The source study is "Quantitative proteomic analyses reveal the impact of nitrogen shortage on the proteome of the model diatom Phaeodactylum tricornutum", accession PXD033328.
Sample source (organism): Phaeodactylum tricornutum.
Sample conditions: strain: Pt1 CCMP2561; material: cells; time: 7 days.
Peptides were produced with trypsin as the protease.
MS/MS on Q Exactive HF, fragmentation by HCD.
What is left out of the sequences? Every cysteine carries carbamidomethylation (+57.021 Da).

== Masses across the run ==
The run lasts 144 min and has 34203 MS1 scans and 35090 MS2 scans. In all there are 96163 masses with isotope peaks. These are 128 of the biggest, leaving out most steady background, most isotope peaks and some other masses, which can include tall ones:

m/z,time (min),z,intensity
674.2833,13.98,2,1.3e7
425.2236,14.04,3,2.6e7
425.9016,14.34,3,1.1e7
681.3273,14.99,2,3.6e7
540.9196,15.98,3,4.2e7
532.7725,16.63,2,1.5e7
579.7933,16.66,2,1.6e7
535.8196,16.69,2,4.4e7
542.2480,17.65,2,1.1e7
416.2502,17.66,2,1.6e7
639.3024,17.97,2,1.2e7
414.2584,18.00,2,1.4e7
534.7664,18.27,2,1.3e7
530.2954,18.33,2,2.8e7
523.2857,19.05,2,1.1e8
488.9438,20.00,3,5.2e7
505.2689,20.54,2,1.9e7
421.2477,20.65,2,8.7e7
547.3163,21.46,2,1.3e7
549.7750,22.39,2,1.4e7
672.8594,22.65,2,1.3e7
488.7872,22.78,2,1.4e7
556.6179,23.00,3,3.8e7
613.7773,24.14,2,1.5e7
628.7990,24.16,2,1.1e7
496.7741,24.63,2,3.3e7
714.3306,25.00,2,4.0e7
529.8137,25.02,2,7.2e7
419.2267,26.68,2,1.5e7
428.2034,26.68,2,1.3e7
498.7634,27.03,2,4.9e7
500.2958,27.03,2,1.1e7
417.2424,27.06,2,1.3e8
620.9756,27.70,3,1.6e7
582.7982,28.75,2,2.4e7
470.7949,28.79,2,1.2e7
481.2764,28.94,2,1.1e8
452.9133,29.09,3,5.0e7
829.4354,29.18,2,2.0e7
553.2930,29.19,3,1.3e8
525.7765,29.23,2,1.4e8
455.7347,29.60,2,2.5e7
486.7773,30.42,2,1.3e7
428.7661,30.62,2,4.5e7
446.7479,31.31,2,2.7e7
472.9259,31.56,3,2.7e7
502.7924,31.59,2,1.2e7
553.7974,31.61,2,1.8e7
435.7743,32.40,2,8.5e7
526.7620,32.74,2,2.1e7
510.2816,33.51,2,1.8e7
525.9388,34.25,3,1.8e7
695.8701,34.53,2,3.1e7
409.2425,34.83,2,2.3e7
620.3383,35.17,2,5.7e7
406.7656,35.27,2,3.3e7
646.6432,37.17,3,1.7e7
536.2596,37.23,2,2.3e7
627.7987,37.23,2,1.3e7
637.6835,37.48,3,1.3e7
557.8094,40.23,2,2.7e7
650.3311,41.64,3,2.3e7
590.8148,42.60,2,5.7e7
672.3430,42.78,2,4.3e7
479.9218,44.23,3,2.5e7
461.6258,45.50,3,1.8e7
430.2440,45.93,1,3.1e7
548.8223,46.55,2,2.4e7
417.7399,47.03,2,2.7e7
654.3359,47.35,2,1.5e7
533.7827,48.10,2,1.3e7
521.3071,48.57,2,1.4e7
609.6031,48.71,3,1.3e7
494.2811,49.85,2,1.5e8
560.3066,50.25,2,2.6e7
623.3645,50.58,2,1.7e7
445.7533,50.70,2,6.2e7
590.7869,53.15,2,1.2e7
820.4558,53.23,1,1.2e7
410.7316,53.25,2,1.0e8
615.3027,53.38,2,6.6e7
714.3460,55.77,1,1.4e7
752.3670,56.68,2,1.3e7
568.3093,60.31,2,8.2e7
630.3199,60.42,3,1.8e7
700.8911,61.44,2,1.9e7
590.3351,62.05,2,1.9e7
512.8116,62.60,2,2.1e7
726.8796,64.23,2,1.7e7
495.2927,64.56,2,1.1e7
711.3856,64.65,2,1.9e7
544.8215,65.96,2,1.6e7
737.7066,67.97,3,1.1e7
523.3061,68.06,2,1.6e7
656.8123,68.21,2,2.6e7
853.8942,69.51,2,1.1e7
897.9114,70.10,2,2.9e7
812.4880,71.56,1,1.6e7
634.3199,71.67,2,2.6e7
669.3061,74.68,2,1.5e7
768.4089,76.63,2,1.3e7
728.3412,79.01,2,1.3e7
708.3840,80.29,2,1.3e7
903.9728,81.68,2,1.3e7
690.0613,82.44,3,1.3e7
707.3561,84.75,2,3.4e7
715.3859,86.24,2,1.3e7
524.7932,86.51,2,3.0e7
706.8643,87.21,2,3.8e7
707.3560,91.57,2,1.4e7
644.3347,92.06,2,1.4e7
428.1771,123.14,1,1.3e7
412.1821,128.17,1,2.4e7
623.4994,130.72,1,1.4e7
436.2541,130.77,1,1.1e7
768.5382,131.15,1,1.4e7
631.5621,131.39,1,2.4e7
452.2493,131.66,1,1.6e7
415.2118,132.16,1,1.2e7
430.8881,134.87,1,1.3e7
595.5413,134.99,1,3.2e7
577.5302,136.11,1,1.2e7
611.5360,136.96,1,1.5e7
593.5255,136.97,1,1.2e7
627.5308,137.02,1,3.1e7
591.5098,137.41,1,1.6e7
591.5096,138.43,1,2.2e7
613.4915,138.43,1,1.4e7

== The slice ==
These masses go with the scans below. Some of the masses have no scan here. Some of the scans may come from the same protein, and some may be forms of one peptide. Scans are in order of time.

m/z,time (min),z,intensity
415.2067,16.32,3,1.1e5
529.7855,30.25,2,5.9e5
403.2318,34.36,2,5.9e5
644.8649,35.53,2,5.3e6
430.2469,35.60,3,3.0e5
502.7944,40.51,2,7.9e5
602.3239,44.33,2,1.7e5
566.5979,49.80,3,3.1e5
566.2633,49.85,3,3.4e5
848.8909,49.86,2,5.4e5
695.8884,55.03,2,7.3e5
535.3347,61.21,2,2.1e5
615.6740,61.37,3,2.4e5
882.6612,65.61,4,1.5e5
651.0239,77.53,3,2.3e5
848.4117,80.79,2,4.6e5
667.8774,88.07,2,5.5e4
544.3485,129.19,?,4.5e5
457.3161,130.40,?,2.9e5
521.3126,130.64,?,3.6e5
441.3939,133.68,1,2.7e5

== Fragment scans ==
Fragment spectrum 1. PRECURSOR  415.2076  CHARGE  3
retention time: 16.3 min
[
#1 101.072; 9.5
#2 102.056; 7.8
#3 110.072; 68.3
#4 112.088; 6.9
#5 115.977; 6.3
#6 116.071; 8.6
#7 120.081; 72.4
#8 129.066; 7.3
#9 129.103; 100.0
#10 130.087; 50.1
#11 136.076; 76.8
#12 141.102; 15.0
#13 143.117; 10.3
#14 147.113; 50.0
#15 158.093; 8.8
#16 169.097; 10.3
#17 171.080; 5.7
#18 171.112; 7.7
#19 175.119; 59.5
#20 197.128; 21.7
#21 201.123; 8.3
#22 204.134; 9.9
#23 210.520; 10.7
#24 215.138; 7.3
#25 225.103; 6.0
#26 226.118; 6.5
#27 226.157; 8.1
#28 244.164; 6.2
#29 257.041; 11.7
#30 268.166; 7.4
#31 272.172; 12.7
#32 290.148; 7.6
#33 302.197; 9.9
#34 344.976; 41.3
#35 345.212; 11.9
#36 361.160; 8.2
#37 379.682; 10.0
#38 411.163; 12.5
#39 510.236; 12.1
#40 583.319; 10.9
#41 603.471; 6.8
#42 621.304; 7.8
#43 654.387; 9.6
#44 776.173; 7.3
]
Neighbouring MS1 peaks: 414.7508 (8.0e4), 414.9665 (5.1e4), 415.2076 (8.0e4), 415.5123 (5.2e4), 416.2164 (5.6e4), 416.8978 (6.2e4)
Fragment assignments: -
Interpretation: unidentified

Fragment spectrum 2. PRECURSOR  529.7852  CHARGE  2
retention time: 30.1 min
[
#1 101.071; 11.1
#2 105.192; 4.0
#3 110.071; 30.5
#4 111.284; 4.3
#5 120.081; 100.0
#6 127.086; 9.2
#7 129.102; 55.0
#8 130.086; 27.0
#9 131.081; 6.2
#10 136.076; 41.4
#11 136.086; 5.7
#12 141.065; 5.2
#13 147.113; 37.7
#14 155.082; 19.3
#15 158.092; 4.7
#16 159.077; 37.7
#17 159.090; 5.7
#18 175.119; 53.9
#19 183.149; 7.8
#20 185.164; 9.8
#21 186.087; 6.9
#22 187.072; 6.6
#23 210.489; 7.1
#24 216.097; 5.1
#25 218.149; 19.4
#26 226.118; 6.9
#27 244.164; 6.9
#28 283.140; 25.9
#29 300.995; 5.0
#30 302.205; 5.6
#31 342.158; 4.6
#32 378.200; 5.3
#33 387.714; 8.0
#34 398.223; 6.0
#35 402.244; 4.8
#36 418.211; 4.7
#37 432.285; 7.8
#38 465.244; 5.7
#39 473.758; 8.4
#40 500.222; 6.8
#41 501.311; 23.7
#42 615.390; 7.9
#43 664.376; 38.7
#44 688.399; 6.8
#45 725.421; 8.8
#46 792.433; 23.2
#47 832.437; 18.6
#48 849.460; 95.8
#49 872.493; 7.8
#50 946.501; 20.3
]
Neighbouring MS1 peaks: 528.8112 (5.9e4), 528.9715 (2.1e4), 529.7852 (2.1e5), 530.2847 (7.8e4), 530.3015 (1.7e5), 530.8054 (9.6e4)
Fragment assignments: y1 at 147.113, y2 at 218.149, y4 at 432.285, y7 at 725.421, y8 at 872.493, b2 at 187.072, y1-H2O at 129.102, y1-NH3 at 130.086, a2 at 159.077, internal FGH at 342.158, H immonium at 110.071, F immonium at 120.081
Interpretation: DAFGHVTLAK, probability 99%
Source protein: Pyrophosphate--fructose 6-phosphate 1-phosphotransferase (PHATRDRAFT_55126, B7GCG9)
Probably mixed in: LPGQYVQVR (2+), giving y1 at 175.119, y3 at 402.244, y4 at 501.311, y5 at 664.376, y6 at 792.433, y7 at 849.460

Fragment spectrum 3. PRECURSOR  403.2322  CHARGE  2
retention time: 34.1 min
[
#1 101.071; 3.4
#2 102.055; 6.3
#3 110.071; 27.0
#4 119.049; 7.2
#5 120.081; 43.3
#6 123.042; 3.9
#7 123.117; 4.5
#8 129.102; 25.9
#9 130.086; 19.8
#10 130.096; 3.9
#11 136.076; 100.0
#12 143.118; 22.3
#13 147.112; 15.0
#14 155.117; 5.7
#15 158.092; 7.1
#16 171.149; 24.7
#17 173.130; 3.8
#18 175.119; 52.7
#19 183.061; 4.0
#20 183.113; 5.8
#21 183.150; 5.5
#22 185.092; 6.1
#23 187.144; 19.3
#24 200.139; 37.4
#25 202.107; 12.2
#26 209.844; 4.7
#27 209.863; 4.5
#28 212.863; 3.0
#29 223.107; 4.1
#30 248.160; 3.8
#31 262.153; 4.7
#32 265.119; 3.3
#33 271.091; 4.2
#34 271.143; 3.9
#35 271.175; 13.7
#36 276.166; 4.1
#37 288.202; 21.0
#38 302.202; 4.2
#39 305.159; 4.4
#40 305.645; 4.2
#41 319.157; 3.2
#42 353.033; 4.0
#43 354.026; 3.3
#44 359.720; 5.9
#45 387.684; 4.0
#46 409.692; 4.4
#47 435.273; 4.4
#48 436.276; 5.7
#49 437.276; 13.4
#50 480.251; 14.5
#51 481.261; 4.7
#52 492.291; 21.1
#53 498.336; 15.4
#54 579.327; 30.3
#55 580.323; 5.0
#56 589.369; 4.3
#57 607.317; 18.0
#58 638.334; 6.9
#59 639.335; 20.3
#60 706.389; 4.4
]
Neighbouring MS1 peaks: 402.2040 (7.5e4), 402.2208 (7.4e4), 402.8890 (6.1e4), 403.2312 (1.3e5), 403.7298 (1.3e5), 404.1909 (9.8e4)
Fragment assignments: y1 at 175.119, y2 at 288.202, y3 at 435.273, y4 at 492.291, y5 at 607.317, y6 at 706.389, y1-NH3 at 158.092, y2-NH3 at 271.175, a2 at 171.149, F immonium at 120.081
Interpretation: VVDGFIR, probability 99%
Source protein: Acylphosphatase-like domain-containing protein (PHATRDRAFT_44922, B7FW44)

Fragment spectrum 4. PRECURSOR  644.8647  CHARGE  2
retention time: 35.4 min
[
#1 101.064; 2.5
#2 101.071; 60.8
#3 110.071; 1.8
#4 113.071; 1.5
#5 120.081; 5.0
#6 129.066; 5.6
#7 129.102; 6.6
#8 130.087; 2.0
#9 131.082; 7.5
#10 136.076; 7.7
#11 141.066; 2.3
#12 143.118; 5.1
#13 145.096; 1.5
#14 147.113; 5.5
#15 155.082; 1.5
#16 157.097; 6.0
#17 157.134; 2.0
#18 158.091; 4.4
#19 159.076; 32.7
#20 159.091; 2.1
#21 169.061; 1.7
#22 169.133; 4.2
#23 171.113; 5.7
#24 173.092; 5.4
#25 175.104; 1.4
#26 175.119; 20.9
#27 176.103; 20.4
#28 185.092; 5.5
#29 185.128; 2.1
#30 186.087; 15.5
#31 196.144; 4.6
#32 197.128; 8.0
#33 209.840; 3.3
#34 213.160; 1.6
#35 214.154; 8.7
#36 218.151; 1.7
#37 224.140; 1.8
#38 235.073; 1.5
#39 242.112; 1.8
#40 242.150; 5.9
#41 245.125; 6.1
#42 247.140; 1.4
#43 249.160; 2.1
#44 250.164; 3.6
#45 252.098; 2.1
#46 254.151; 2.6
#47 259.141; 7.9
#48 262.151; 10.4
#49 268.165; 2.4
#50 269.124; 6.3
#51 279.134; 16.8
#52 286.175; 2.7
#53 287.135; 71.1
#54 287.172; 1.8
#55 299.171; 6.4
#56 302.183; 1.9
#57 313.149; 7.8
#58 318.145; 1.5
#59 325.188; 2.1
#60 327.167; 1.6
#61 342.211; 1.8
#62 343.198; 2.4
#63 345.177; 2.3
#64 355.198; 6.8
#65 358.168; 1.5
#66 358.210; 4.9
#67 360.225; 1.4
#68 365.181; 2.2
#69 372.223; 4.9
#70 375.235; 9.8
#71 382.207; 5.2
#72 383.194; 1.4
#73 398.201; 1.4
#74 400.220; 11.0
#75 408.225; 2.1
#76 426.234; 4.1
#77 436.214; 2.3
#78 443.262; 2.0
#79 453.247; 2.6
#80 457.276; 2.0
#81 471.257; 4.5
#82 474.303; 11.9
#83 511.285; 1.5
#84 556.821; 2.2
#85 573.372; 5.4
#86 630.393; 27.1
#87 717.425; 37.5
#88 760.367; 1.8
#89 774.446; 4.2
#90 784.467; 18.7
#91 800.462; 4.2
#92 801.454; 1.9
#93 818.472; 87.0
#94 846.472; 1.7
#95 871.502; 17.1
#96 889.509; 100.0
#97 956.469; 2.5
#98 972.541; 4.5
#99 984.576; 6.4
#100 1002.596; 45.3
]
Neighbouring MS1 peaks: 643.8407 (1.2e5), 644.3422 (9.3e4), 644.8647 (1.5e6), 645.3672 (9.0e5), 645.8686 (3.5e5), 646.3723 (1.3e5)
Fragment assignments: y1 at 175.119, y2 at 262.151, y3 at 375.235, y4 at 474.303, y5 at 573.372, y6 at 630.393, y7 at 717.425, y8 at 818.472, y9 at 889.509, y10 at 1002.596, b2 at 159.076, b3 at 287.135, b4 at 400.220, b5 at 471.257, y1-NH3 at 158.091, y2-NH3 at 245.125, y3-NH3 at 358.210, y4-NH3 at 457.276, y8-H2O at 800.462, y9-H2O at 871.502, y10-H2O at 984.576, y11-H2O²⁺ at 556.821, b2-H2O at 141.066, b3-H2O at 269.124, b4-H2O at 382.207, b4-NH3 at 383.194, b5-H2O at 453.247, a2 at 131.082, a3 at 259.141, a4 at 372.223, a5 at 443.262, internal GV-CO at 129.102, internal AT-CO at 145.096, internal AT-H2O at 155.082, internal GV at 157.097, internal LA-CO at 157.134, internal AT at 173.092, internal LA at 185.128, internal GQ at 186.087, internal VL at 213.160, internal QL-CO at 214.154, internal QL at 242.150, internal LAT-H2O at 268.165, internal LAT at 286.175, internal GQL at 299.171, internal SGVV at 343.198, internal TSGV at 345.177, Q immonium at 101.071
Interpretation: TGQLATSGVVLSR, probability 99%
Source protein: Large ribosomal subunit protein eL22 (PTTT1_LOCUS20354, A0A8J9S5Z7)

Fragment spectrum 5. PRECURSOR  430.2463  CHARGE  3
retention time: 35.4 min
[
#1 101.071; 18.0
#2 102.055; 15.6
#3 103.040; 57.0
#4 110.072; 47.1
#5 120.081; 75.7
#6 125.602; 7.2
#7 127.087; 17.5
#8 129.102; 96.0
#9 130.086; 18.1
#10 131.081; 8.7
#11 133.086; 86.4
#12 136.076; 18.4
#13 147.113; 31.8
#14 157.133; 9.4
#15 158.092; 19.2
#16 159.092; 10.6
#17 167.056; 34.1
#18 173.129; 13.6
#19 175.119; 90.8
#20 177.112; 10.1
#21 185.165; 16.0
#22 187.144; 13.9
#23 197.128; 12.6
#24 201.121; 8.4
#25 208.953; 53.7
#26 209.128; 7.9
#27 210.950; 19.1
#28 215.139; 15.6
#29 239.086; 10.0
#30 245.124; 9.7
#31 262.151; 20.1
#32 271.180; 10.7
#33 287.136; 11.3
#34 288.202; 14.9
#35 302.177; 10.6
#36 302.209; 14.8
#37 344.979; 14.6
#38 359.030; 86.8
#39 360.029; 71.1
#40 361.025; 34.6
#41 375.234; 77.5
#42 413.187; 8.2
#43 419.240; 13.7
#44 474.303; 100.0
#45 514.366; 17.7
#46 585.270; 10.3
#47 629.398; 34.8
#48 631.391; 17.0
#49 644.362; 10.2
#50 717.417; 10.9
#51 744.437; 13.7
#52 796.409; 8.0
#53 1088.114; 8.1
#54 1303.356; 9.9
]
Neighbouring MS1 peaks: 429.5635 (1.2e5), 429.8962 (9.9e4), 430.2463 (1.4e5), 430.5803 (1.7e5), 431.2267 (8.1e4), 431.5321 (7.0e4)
The same neutral mass as scan 4, at another charge and at about the same time. Recurring here: scan 4's b3, y1, y2, y3, y4 and y7.
Fragment assignments: y1 at 175.119, y2 at 262.151, y3 at 375.234, y4 at 474.303, y7 at 717.417, b3 at 287.136, y1-NH3 at 158.092, y2-NH3 at 245.124, a2 at 131.081, Q immonium at 101.071
Interpretation: TGQLATSGVVLSR, probability 99%
Source protein: Large ribosomal subunit protein eL22 (PTTT1_LOCUS20354, A0A8J9S5Z7)

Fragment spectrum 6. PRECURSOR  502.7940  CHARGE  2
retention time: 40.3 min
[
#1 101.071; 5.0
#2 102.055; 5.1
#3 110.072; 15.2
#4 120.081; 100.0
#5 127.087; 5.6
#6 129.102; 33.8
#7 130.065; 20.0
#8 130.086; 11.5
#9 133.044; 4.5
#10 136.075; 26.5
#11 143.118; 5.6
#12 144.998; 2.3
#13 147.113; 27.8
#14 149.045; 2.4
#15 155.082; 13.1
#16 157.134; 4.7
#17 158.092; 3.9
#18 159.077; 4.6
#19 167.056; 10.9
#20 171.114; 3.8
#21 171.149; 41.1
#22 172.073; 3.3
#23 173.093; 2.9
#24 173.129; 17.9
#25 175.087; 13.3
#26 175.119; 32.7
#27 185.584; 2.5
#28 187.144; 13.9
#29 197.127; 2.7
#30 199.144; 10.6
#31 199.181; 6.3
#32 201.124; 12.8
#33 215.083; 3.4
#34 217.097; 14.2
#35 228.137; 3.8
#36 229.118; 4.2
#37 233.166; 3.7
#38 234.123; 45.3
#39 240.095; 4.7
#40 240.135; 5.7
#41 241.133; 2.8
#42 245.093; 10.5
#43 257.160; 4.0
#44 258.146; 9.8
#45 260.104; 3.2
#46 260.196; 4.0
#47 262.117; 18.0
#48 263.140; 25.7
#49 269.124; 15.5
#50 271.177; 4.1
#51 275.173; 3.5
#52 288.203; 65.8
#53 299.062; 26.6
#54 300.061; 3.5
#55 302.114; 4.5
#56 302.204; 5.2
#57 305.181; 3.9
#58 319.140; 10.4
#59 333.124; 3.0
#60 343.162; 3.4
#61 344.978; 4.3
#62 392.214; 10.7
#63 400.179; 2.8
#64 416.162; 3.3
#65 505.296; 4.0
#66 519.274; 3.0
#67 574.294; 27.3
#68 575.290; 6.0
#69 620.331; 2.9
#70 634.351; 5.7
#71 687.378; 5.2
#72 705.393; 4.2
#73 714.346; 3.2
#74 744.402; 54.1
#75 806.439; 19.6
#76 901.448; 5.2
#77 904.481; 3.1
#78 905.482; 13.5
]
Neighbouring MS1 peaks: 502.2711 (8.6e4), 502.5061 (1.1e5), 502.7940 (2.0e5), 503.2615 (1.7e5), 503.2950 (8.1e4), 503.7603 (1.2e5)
Fragment assignments: y1 at 147.113, y2 at 260.196, y5 at 634.351, y6 at 705.393, y7 at 806.439, b2 at 199.144, y1-H2O at 129.102, y1-NH3 at 130.086, y6-H2O at 687.378, a2 at 171.149, C(cam) immonium at 133.044
Interpretation: VVTACTLLK, probability 75% / none of these, probability 25%
Source protein: Proteasome subunit beta (PTTT1_LOCUS12138, A0A8J9SHT9), if the peptide is right

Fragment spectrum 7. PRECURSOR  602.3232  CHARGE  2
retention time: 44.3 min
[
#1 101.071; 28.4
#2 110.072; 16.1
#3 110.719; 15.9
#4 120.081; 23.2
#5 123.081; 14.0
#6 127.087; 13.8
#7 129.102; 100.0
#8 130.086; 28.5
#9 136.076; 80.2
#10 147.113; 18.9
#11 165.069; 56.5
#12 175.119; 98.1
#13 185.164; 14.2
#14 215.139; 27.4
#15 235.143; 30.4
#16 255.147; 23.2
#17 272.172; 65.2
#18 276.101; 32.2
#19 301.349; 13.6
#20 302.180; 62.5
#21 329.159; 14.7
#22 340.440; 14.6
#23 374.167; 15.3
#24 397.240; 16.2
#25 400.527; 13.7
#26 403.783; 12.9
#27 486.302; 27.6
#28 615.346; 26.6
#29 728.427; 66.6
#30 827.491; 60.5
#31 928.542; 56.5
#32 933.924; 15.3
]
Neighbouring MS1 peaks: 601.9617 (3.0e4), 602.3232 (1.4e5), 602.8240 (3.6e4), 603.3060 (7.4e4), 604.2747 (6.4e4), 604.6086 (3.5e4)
Fragment assignments: y1 at 175.119, y2 at 272.172, y4 at 486.302, y5 at 615.346, y6 at 728.427, y7 at 827.491, y8 at 928.542, b2 at 276.101, y2-NH3 at 255.147, internal TI at 215.139, Q immonium at 101.071
Interpretation: M[Oxidation]QTVLETIPR, probability 99%
Source protein: BZIP transcription factor (ptbZIP8, F8WL64)

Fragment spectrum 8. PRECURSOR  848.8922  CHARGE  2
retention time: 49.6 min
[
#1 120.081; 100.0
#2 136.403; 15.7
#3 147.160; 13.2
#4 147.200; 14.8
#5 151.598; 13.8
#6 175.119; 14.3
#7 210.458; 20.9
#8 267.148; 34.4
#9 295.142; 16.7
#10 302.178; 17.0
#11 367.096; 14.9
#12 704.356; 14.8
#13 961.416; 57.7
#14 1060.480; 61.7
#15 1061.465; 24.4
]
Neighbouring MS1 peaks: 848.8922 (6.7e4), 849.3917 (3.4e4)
Fragment assignments: y1 at 175.119, y8 at 961.416, y9 at 1060.480, b2 at 295.142, a2 at 267.148, F immonium at 120.081
Interpretation: FFENVVNECTANPR, probability 90%
Source protein: Pyrophosphate--fructose 6-phosphate 1-phosphotransferase (PHATRDRAFT_55126, B7GCG9)

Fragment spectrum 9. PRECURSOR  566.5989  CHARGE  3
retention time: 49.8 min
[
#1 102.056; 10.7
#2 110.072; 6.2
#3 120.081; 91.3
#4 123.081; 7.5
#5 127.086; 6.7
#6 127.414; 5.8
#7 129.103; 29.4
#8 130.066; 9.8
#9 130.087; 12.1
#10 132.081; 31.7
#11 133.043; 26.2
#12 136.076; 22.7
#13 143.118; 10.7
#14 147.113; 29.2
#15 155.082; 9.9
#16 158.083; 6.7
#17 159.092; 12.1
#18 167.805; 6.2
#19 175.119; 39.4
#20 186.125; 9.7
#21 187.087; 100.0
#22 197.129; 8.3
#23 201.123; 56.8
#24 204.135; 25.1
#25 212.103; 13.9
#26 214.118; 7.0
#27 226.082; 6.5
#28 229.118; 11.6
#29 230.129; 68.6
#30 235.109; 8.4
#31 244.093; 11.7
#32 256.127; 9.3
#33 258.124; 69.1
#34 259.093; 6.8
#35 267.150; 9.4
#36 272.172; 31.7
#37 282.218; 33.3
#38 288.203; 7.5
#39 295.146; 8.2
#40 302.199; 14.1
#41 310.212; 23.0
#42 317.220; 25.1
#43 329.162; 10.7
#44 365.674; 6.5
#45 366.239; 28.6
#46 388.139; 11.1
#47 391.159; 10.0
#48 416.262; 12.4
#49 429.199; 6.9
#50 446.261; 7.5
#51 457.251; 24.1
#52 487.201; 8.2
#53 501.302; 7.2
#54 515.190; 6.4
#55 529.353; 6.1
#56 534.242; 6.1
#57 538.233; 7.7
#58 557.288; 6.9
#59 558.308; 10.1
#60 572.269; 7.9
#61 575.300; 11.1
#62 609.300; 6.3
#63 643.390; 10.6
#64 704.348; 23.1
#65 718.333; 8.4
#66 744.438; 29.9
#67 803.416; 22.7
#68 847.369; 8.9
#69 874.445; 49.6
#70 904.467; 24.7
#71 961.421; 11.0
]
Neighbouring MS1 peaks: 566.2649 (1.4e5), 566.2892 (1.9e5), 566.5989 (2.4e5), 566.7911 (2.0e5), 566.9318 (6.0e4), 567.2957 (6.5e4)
Fragment assignments: y1 at 175.119, y2 at 272.172, y4 at 457.251, y5 at 558.308, y6 at 718.333, y7 at 847.369, y8 at 961.421, b2 at 295.146, b4 at 538.233, a2 at 267.150, E immonium at 102.056, F immonium at 120.081, C(cam) immonium at 133.043
Interpretation: FFENVVNECTANPR picked at isotope +1, probability 95%
Source protein: Pyrophosphate--fructose 6-phosphate 1-phosphotransferase (PHATRDRAFT_55126, B7GCG9)

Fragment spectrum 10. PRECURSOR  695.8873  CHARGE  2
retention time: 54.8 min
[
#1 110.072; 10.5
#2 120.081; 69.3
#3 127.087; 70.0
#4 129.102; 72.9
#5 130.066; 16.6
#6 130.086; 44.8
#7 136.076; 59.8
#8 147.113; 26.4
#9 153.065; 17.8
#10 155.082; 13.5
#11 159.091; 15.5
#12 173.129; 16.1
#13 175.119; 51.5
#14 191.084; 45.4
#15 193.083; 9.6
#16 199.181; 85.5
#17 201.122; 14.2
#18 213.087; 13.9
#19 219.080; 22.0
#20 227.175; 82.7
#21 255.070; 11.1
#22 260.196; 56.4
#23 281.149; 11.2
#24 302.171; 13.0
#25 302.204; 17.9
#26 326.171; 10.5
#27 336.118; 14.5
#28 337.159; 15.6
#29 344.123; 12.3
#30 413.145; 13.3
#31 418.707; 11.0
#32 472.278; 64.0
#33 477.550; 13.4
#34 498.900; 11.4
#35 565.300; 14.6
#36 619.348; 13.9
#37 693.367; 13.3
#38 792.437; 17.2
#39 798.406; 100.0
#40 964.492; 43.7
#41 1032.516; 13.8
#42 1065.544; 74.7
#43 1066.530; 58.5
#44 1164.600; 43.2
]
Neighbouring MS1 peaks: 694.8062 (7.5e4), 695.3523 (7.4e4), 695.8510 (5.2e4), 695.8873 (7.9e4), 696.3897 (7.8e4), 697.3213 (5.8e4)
Fragment assignments: y1 at 175.119, y6 at 693.367, y7 at 792.437, y9 at 964.492, y10 at 1065.544, y11 at 1164.600, b2 at 227.175, a2 at 199.181, Y immonium at 136.076
Interpretation: ILVTGDVQGGYLR, probability 99%
Source protein: Acylphosphatase-like domain-containing protein (PHATRDRAFT_44922, B7FW44)

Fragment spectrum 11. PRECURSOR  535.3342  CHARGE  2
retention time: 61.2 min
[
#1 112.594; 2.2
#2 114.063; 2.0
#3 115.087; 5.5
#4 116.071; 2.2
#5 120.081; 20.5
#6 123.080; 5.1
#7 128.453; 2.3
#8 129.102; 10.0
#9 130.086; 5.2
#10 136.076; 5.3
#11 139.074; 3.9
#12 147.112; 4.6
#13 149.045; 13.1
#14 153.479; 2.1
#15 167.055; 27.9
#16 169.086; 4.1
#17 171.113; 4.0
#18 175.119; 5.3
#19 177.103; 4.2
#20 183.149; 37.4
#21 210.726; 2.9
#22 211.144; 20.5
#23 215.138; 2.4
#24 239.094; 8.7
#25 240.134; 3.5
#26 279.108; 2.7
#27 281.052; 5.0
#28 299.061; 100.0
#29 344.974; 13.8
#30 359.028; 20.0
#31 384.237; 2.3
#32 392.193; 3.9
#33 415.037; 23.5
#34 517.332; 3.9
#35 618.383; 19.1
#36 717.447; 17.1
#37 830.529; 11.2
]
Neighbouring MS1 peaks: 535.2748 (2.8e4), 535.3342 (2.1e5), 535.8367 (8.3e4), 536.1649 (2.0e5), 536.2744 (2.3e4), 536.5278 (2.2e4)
Fragment assignments: y1 at 147.112, y5 at 517.332, y6 at 618.383, y7 at 717.447, y8 at 830.529, b3 at 240.134, y1-H2O at 129.102, y1-NH3 at 130.086, a2 at 115.087
Interpretation: AAPLVTGLSLK, probability 99%
Source protein: BZIP transcription factor (ptbZIP8, F8WL64)

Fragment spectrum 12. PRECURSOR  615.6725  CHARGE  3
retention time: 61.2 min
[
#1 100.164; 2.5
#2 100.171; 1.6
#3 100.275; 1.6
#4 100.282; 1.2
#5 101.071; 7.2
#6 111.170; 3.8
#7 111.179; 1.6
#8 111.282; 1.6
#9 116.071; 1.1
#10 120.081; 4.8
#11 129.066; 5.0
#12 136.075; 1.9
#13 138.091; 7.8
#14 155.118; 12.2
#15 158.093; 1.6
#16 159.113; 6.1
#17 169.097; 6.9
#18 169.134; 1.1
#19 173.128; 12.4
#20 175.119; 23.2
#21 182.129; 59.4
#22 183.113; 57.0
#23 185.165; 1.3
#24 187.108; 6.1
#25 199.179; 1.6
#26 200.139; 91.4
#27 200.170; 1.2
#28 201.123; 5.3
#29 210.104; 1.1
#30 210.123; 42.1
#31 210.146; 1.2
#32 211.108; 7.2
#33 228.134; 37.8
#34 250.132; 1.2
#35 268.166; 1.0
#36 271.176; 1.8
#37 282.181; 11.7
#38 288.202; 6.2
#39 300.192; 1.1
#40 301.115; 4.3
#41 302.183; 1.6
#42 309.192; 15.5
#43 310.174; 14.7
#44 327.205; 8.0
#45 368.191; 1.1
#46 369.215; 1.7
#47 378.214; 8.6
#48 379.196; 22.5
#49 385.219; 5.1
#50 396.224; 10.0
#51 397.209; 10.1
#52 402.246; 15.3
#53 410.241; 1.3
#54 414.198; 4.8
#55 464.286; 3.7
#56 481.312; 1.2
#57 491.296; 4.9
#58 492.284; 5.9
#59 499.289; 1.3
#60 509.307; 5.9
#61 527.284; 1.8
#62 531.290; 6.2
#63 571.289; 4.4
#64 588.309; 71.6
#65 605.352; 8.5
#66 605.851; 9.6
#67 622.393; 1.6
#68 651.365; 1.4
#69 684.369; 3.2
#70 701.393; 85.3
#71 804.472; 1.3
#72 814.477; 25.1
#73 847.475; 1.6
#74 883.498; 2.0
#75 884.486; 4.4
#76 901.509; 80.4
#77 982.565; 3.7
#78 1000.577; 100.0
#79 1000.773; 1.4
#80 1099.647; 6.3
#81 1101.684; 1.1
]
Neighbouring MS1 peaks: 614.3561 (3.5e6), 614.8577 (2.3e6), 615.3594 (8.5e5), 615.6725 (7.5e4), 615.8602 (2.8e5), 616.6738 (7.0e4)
Fragment assignments: y1 at 175.119, y5 at 531.290, y7 at 701.393, y8 at 814.477, y9 at 901.509, y1-NH3 at 158.093, y7-NH3 at 684.369, y9-H2O at 883.498, y9-NH3 at 884.486, internal VAG at 228.134, internal SLV-H2O at 282.181, internal SLV at 300.192, Q immonium at 101.071
Interpretation: ITQPGSSVATSLVAGEAVR picked at isotope +2, probability 55% / ITQPGSSVATSLVAEGAVR picked at isotope +2, probability 15% / none of these, probability 30%
The peaks leave doubt about the order of one residue pair.
Source protein: Double-strand break repair protein (MRE11, B7G2N5), if the peptide is right

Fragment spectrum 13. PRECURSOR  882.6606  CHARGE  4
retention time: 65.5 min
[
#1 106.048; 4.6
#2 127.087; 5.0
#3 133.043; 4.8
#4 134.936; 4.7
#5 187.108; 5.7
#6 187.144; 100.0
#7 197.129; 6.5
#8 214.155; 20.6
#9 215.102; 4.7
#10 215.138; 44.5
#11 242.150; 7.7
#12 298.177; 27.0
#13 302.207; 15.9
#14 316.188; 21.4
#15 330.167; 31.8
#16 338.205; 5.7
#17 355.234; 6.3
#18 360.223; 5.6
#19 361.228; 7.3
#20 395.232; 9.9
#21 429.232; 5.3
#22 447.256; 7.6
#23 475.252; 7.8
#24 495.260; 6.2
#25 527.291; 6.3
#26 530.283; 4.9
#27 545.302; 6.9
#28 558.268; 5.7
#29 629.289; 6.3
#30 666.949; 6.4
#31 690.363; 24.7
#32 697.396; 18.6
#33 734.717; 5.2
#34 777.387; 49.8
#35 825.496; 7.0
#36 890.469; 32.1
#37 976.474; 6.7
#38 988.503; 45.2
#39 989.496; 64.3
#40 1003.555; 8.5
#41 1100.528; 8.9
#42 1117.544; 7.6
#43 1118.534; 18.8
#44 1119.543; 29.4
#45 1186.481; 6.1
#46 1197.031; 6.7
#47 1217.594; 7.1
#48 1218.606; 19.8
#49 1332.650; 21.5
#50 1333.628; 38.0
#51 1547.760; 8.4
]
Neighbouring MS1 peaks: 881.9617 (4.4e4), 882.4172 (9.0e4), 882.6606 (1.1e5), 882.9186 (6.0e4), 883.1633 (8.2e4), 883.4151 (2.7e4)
Fragment assignments: y6 at 697.396, y7 at 825.496, b2 at 242.150, b3 at 355.234, b3-NH3 at 338.205, b4-NH3 at 395.232, a2 at 214.155, C(cam) immonium at 133.043
Interpretation: QLIGACAEAGVAAAIDGHSGCM[Oxidation]GQDEDKPNTPIR picked at isotope +2, probability 60% / none of these, probability 40%
Source protein: Pyrophosphate--fructose 6-phosphate 1-phosphotransferase (PHATRDRAFT_55126, B7GCG9), if the peptide is right

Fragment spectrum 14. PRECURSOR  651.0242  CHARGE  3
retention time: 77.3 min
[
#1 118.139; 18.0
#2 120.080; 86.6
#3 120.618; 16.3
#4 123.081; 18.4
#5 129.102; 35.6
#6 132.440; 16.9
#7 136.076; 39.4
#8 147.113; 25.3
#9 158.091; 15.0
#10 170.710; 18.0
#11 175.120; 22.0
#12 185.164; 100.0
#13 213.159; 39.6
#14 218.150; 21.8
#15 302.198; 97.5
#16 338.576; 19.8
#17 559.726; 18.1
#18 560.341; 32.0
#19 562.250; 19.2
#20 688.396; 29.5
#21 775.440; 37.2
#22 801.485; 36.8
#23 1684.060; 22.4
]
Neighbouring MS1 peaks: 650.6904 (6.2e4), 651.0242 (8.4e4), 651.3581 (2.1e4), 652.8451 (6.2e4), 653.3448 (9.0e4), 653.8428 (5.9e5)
Fragment assignments: y1 at 147.113, y2 at 218.150, y5 at 560.341, y6 at 688.396, y7 at 801.485, b2 at 213.159, y1-H2O at 129.102, a2 at 185.164, Y immonium at 136.076
Interpretation: VLYASAAEASSVLQTQIAK picked at isotope +1, probability 90%
Source protein: Uncharacterized protein (PHATRDRAFT_47811, B7G500)

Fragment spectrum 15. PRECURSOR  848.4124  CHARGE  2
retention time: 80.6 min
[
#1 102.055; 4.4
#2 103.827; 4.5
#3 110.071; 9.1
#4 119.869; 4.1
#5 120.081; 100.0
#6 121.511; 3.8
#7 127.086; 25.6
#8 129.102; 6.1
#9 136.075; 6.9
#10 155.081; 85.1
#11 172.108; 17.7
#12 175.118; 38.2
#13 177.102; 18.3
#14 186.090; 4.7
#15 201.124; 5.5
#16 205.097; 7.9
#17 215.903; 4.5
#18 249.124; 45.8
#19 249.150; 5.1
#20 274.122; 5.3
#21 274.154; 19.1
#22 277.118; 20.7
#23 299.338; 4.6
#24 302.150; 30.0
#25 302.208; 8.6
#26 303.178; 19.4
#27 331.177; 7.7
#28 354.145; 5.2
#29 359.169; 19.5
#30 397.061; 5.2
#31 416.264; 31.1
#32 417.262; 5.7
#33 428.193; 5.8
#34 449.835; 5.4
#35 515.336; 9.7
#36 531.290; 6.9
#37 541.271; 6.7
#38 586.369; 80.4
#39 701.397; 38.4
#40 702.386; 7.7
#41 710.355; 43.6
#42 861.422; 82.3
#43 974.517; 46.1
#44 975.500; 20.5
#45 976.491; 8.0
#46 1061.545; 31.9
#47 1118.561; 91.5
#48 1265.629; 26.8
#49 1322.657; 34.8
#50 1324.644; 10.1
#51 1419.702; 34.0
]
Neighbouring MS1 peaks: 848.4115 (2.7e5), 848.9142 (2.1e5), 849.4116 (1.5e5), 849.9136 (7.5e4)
Fragment assignments: y1 at 175.118, y2 at 303.178, y3 at 416.264, y4 at 515.336, y5 at 586.369, y6 at 701.397, y7 at 861.422, y8 at 974.517, y9 at 1061.545, y10 at 1118.561, y11 at 1265.629, y12 at 1322.657, y13 at 1419.702, y13²⁺ at 710.355, b2 at 277.118, a2 at 249.124, internal PG-CO at 127.086, internal PG at 155.081, internal GF-CO at 177.102, internal SL at 201.124, internal GF at 205.097, internal LC at 274.122, internal PGF at 302.150, E immonium at 102.055, F immonium at 120.081
Interpretation: FEPGFGSLCDAVIQR, probability 99%
Source protein: Uncharacterized protein (PHATRDRAFT_47811, B7G500)

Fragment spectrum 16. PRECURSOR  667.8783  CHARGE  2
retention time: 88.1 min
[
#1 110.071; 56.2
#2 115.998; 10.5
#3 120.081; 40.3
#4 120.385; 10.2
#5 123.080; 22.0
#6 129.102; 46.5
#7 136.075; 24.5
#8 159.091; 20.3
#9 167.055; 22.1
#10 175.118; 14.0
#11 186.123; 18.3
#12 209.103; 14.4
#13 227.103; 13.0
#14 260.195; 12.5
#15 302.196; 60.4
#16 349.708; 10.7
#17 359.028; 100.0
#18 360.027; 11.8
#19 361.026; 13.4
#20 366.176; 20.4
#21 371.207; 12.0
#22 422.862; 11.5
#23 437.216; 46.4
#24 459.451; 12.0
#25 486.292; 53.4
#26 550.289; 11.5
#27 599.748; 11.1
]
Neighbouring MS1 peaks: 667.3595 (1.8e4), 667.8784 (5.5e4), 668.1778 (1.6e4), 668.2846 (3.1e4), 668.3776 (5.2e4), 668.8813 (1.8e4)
Fragment assignments: y2 at 260.195, y4 at 486.292, b3 at 366.176, b4 at 437.216, b5 at 550.289, y1-H2O at 129.102, internal AIW at 371.207, H immonium at 110.071, W immonium at 159.091
Interpretation: DIHAIWIPELK, probability 99%
Source protein: Pyrophosphate--fructose 6-phosphate 1-phosphotransferase (PHATRDRAFT_55126, B7GCG9)

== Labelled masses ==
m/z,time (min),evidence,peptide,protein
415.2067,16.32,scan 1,unknown,-
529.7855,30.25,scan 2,DAFGHVTLAK,Pyrophosphate--fructose 6-phosphate 1-phosphotransferase (B7GCG9)
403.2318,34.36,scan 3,VVDGFIR,Acylphosphatase-like domain-containing protein (B7FW44)
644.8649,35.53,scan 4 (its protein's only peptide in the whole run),TGQLATSGVVLSR,Large ribosomal subunit protein eL22 (A0A8J9S5Z7) (rests on one peptide)
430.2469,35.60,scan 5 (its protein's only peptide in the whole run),TGQLATSGVVLSR,Large ribosomal subunit protein eL22 (A0A8J9S5Z7) (rests on one peptide)
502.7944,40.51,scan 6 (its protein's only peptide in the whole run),VVTACTLLK (uncertain),"Proteasome subunit beta (A0A8J9SHT9), if the peptide is right (rests on one peptide)"
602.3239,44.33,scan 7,M[Oxidation]QTVLETIPR,ptbZIP8
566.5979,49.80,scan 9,FFENVVNECTANPR picked at isotope +1,Pyrophosphate--fructose 6-phosphate 1-phosphotransferase (B7GCG9)
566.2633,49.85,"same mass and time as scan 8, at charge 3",FFENVVNECTANPR,Pyrophosphate--fructose 6-phosphate 1-phosphotransferase (B7GCG9)
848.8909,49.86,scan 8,FFENVVNECTANPR,Pyrophosphate--fructose 6-phosphate 1-phosphotransferase (B7GCG9)
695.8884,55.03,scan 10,ILVTGDVQGGYLR,Acylphosphatase-like domain-containing protein (B7FW44)
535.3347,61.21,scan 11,AAPLVTGLSLK,ptbZIP8
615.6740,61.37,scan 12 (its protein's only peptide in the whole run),ITQPGSSVATSLVAGEAVR picked at isotope +2 (uncertain),"MRE11, if the peptide is right (rests on one peptide)"
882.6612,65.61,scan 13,QLIGACAEAGVAAAIDGHSGCM[Oxidation]GQDEDKPNTPIR picked at isotope +2 (uncertain),"Pyrophosphate--fructose 6-phosphate 1-phosphotransferase (B7GCG9), if the peptide is right"
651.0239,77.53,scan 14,VLYASAAEASSVLQTQIAK picked at isotope +1,Uncharacterized protein (B7G500)
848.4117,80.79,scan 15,FEPGFGSLCDAVIQR,Uncharacterized protein (B7G500)
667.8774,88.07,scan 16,DIHAIWIPELK,Pyrophosphate--fructose 6-phosphate 1-phosphotransferase (B7GCG9)
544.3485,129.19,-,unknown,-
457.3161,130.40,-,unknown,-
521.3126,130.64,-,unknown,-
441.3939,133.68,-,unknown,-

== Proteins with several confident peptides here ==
- Scans 2, 8, 9 and 16: 3 peptides of Pyrophosphate--fructose 6-phosphate 1-phosphotransferase (PHATRDRAFT_55126, B7GCG9). These scans cover residues 189-202, 249-259 and 306-315 of its 418 residues. Scan 13 may belong here too.
- Scans 3 and 10: 2 peptides of Acylphosphatase-like domain-containing protein (PHATRDRAFT_44922, B7FW44). These scans cover residues 72-84 and 120-126 of its 161 residues.
- Scans 7 and 11: 2 peptides of BZIP transcription factor (ptbZIP8, F8WL64). These scans cover residues 430-450 of its 619 residues.
- Scans 14 and 15: 2 peptides of Uncharacterized protein (PHATRDRAFT_47811, B7G500). These scans cover residues 153-171 and 243-257 of its 460 residues.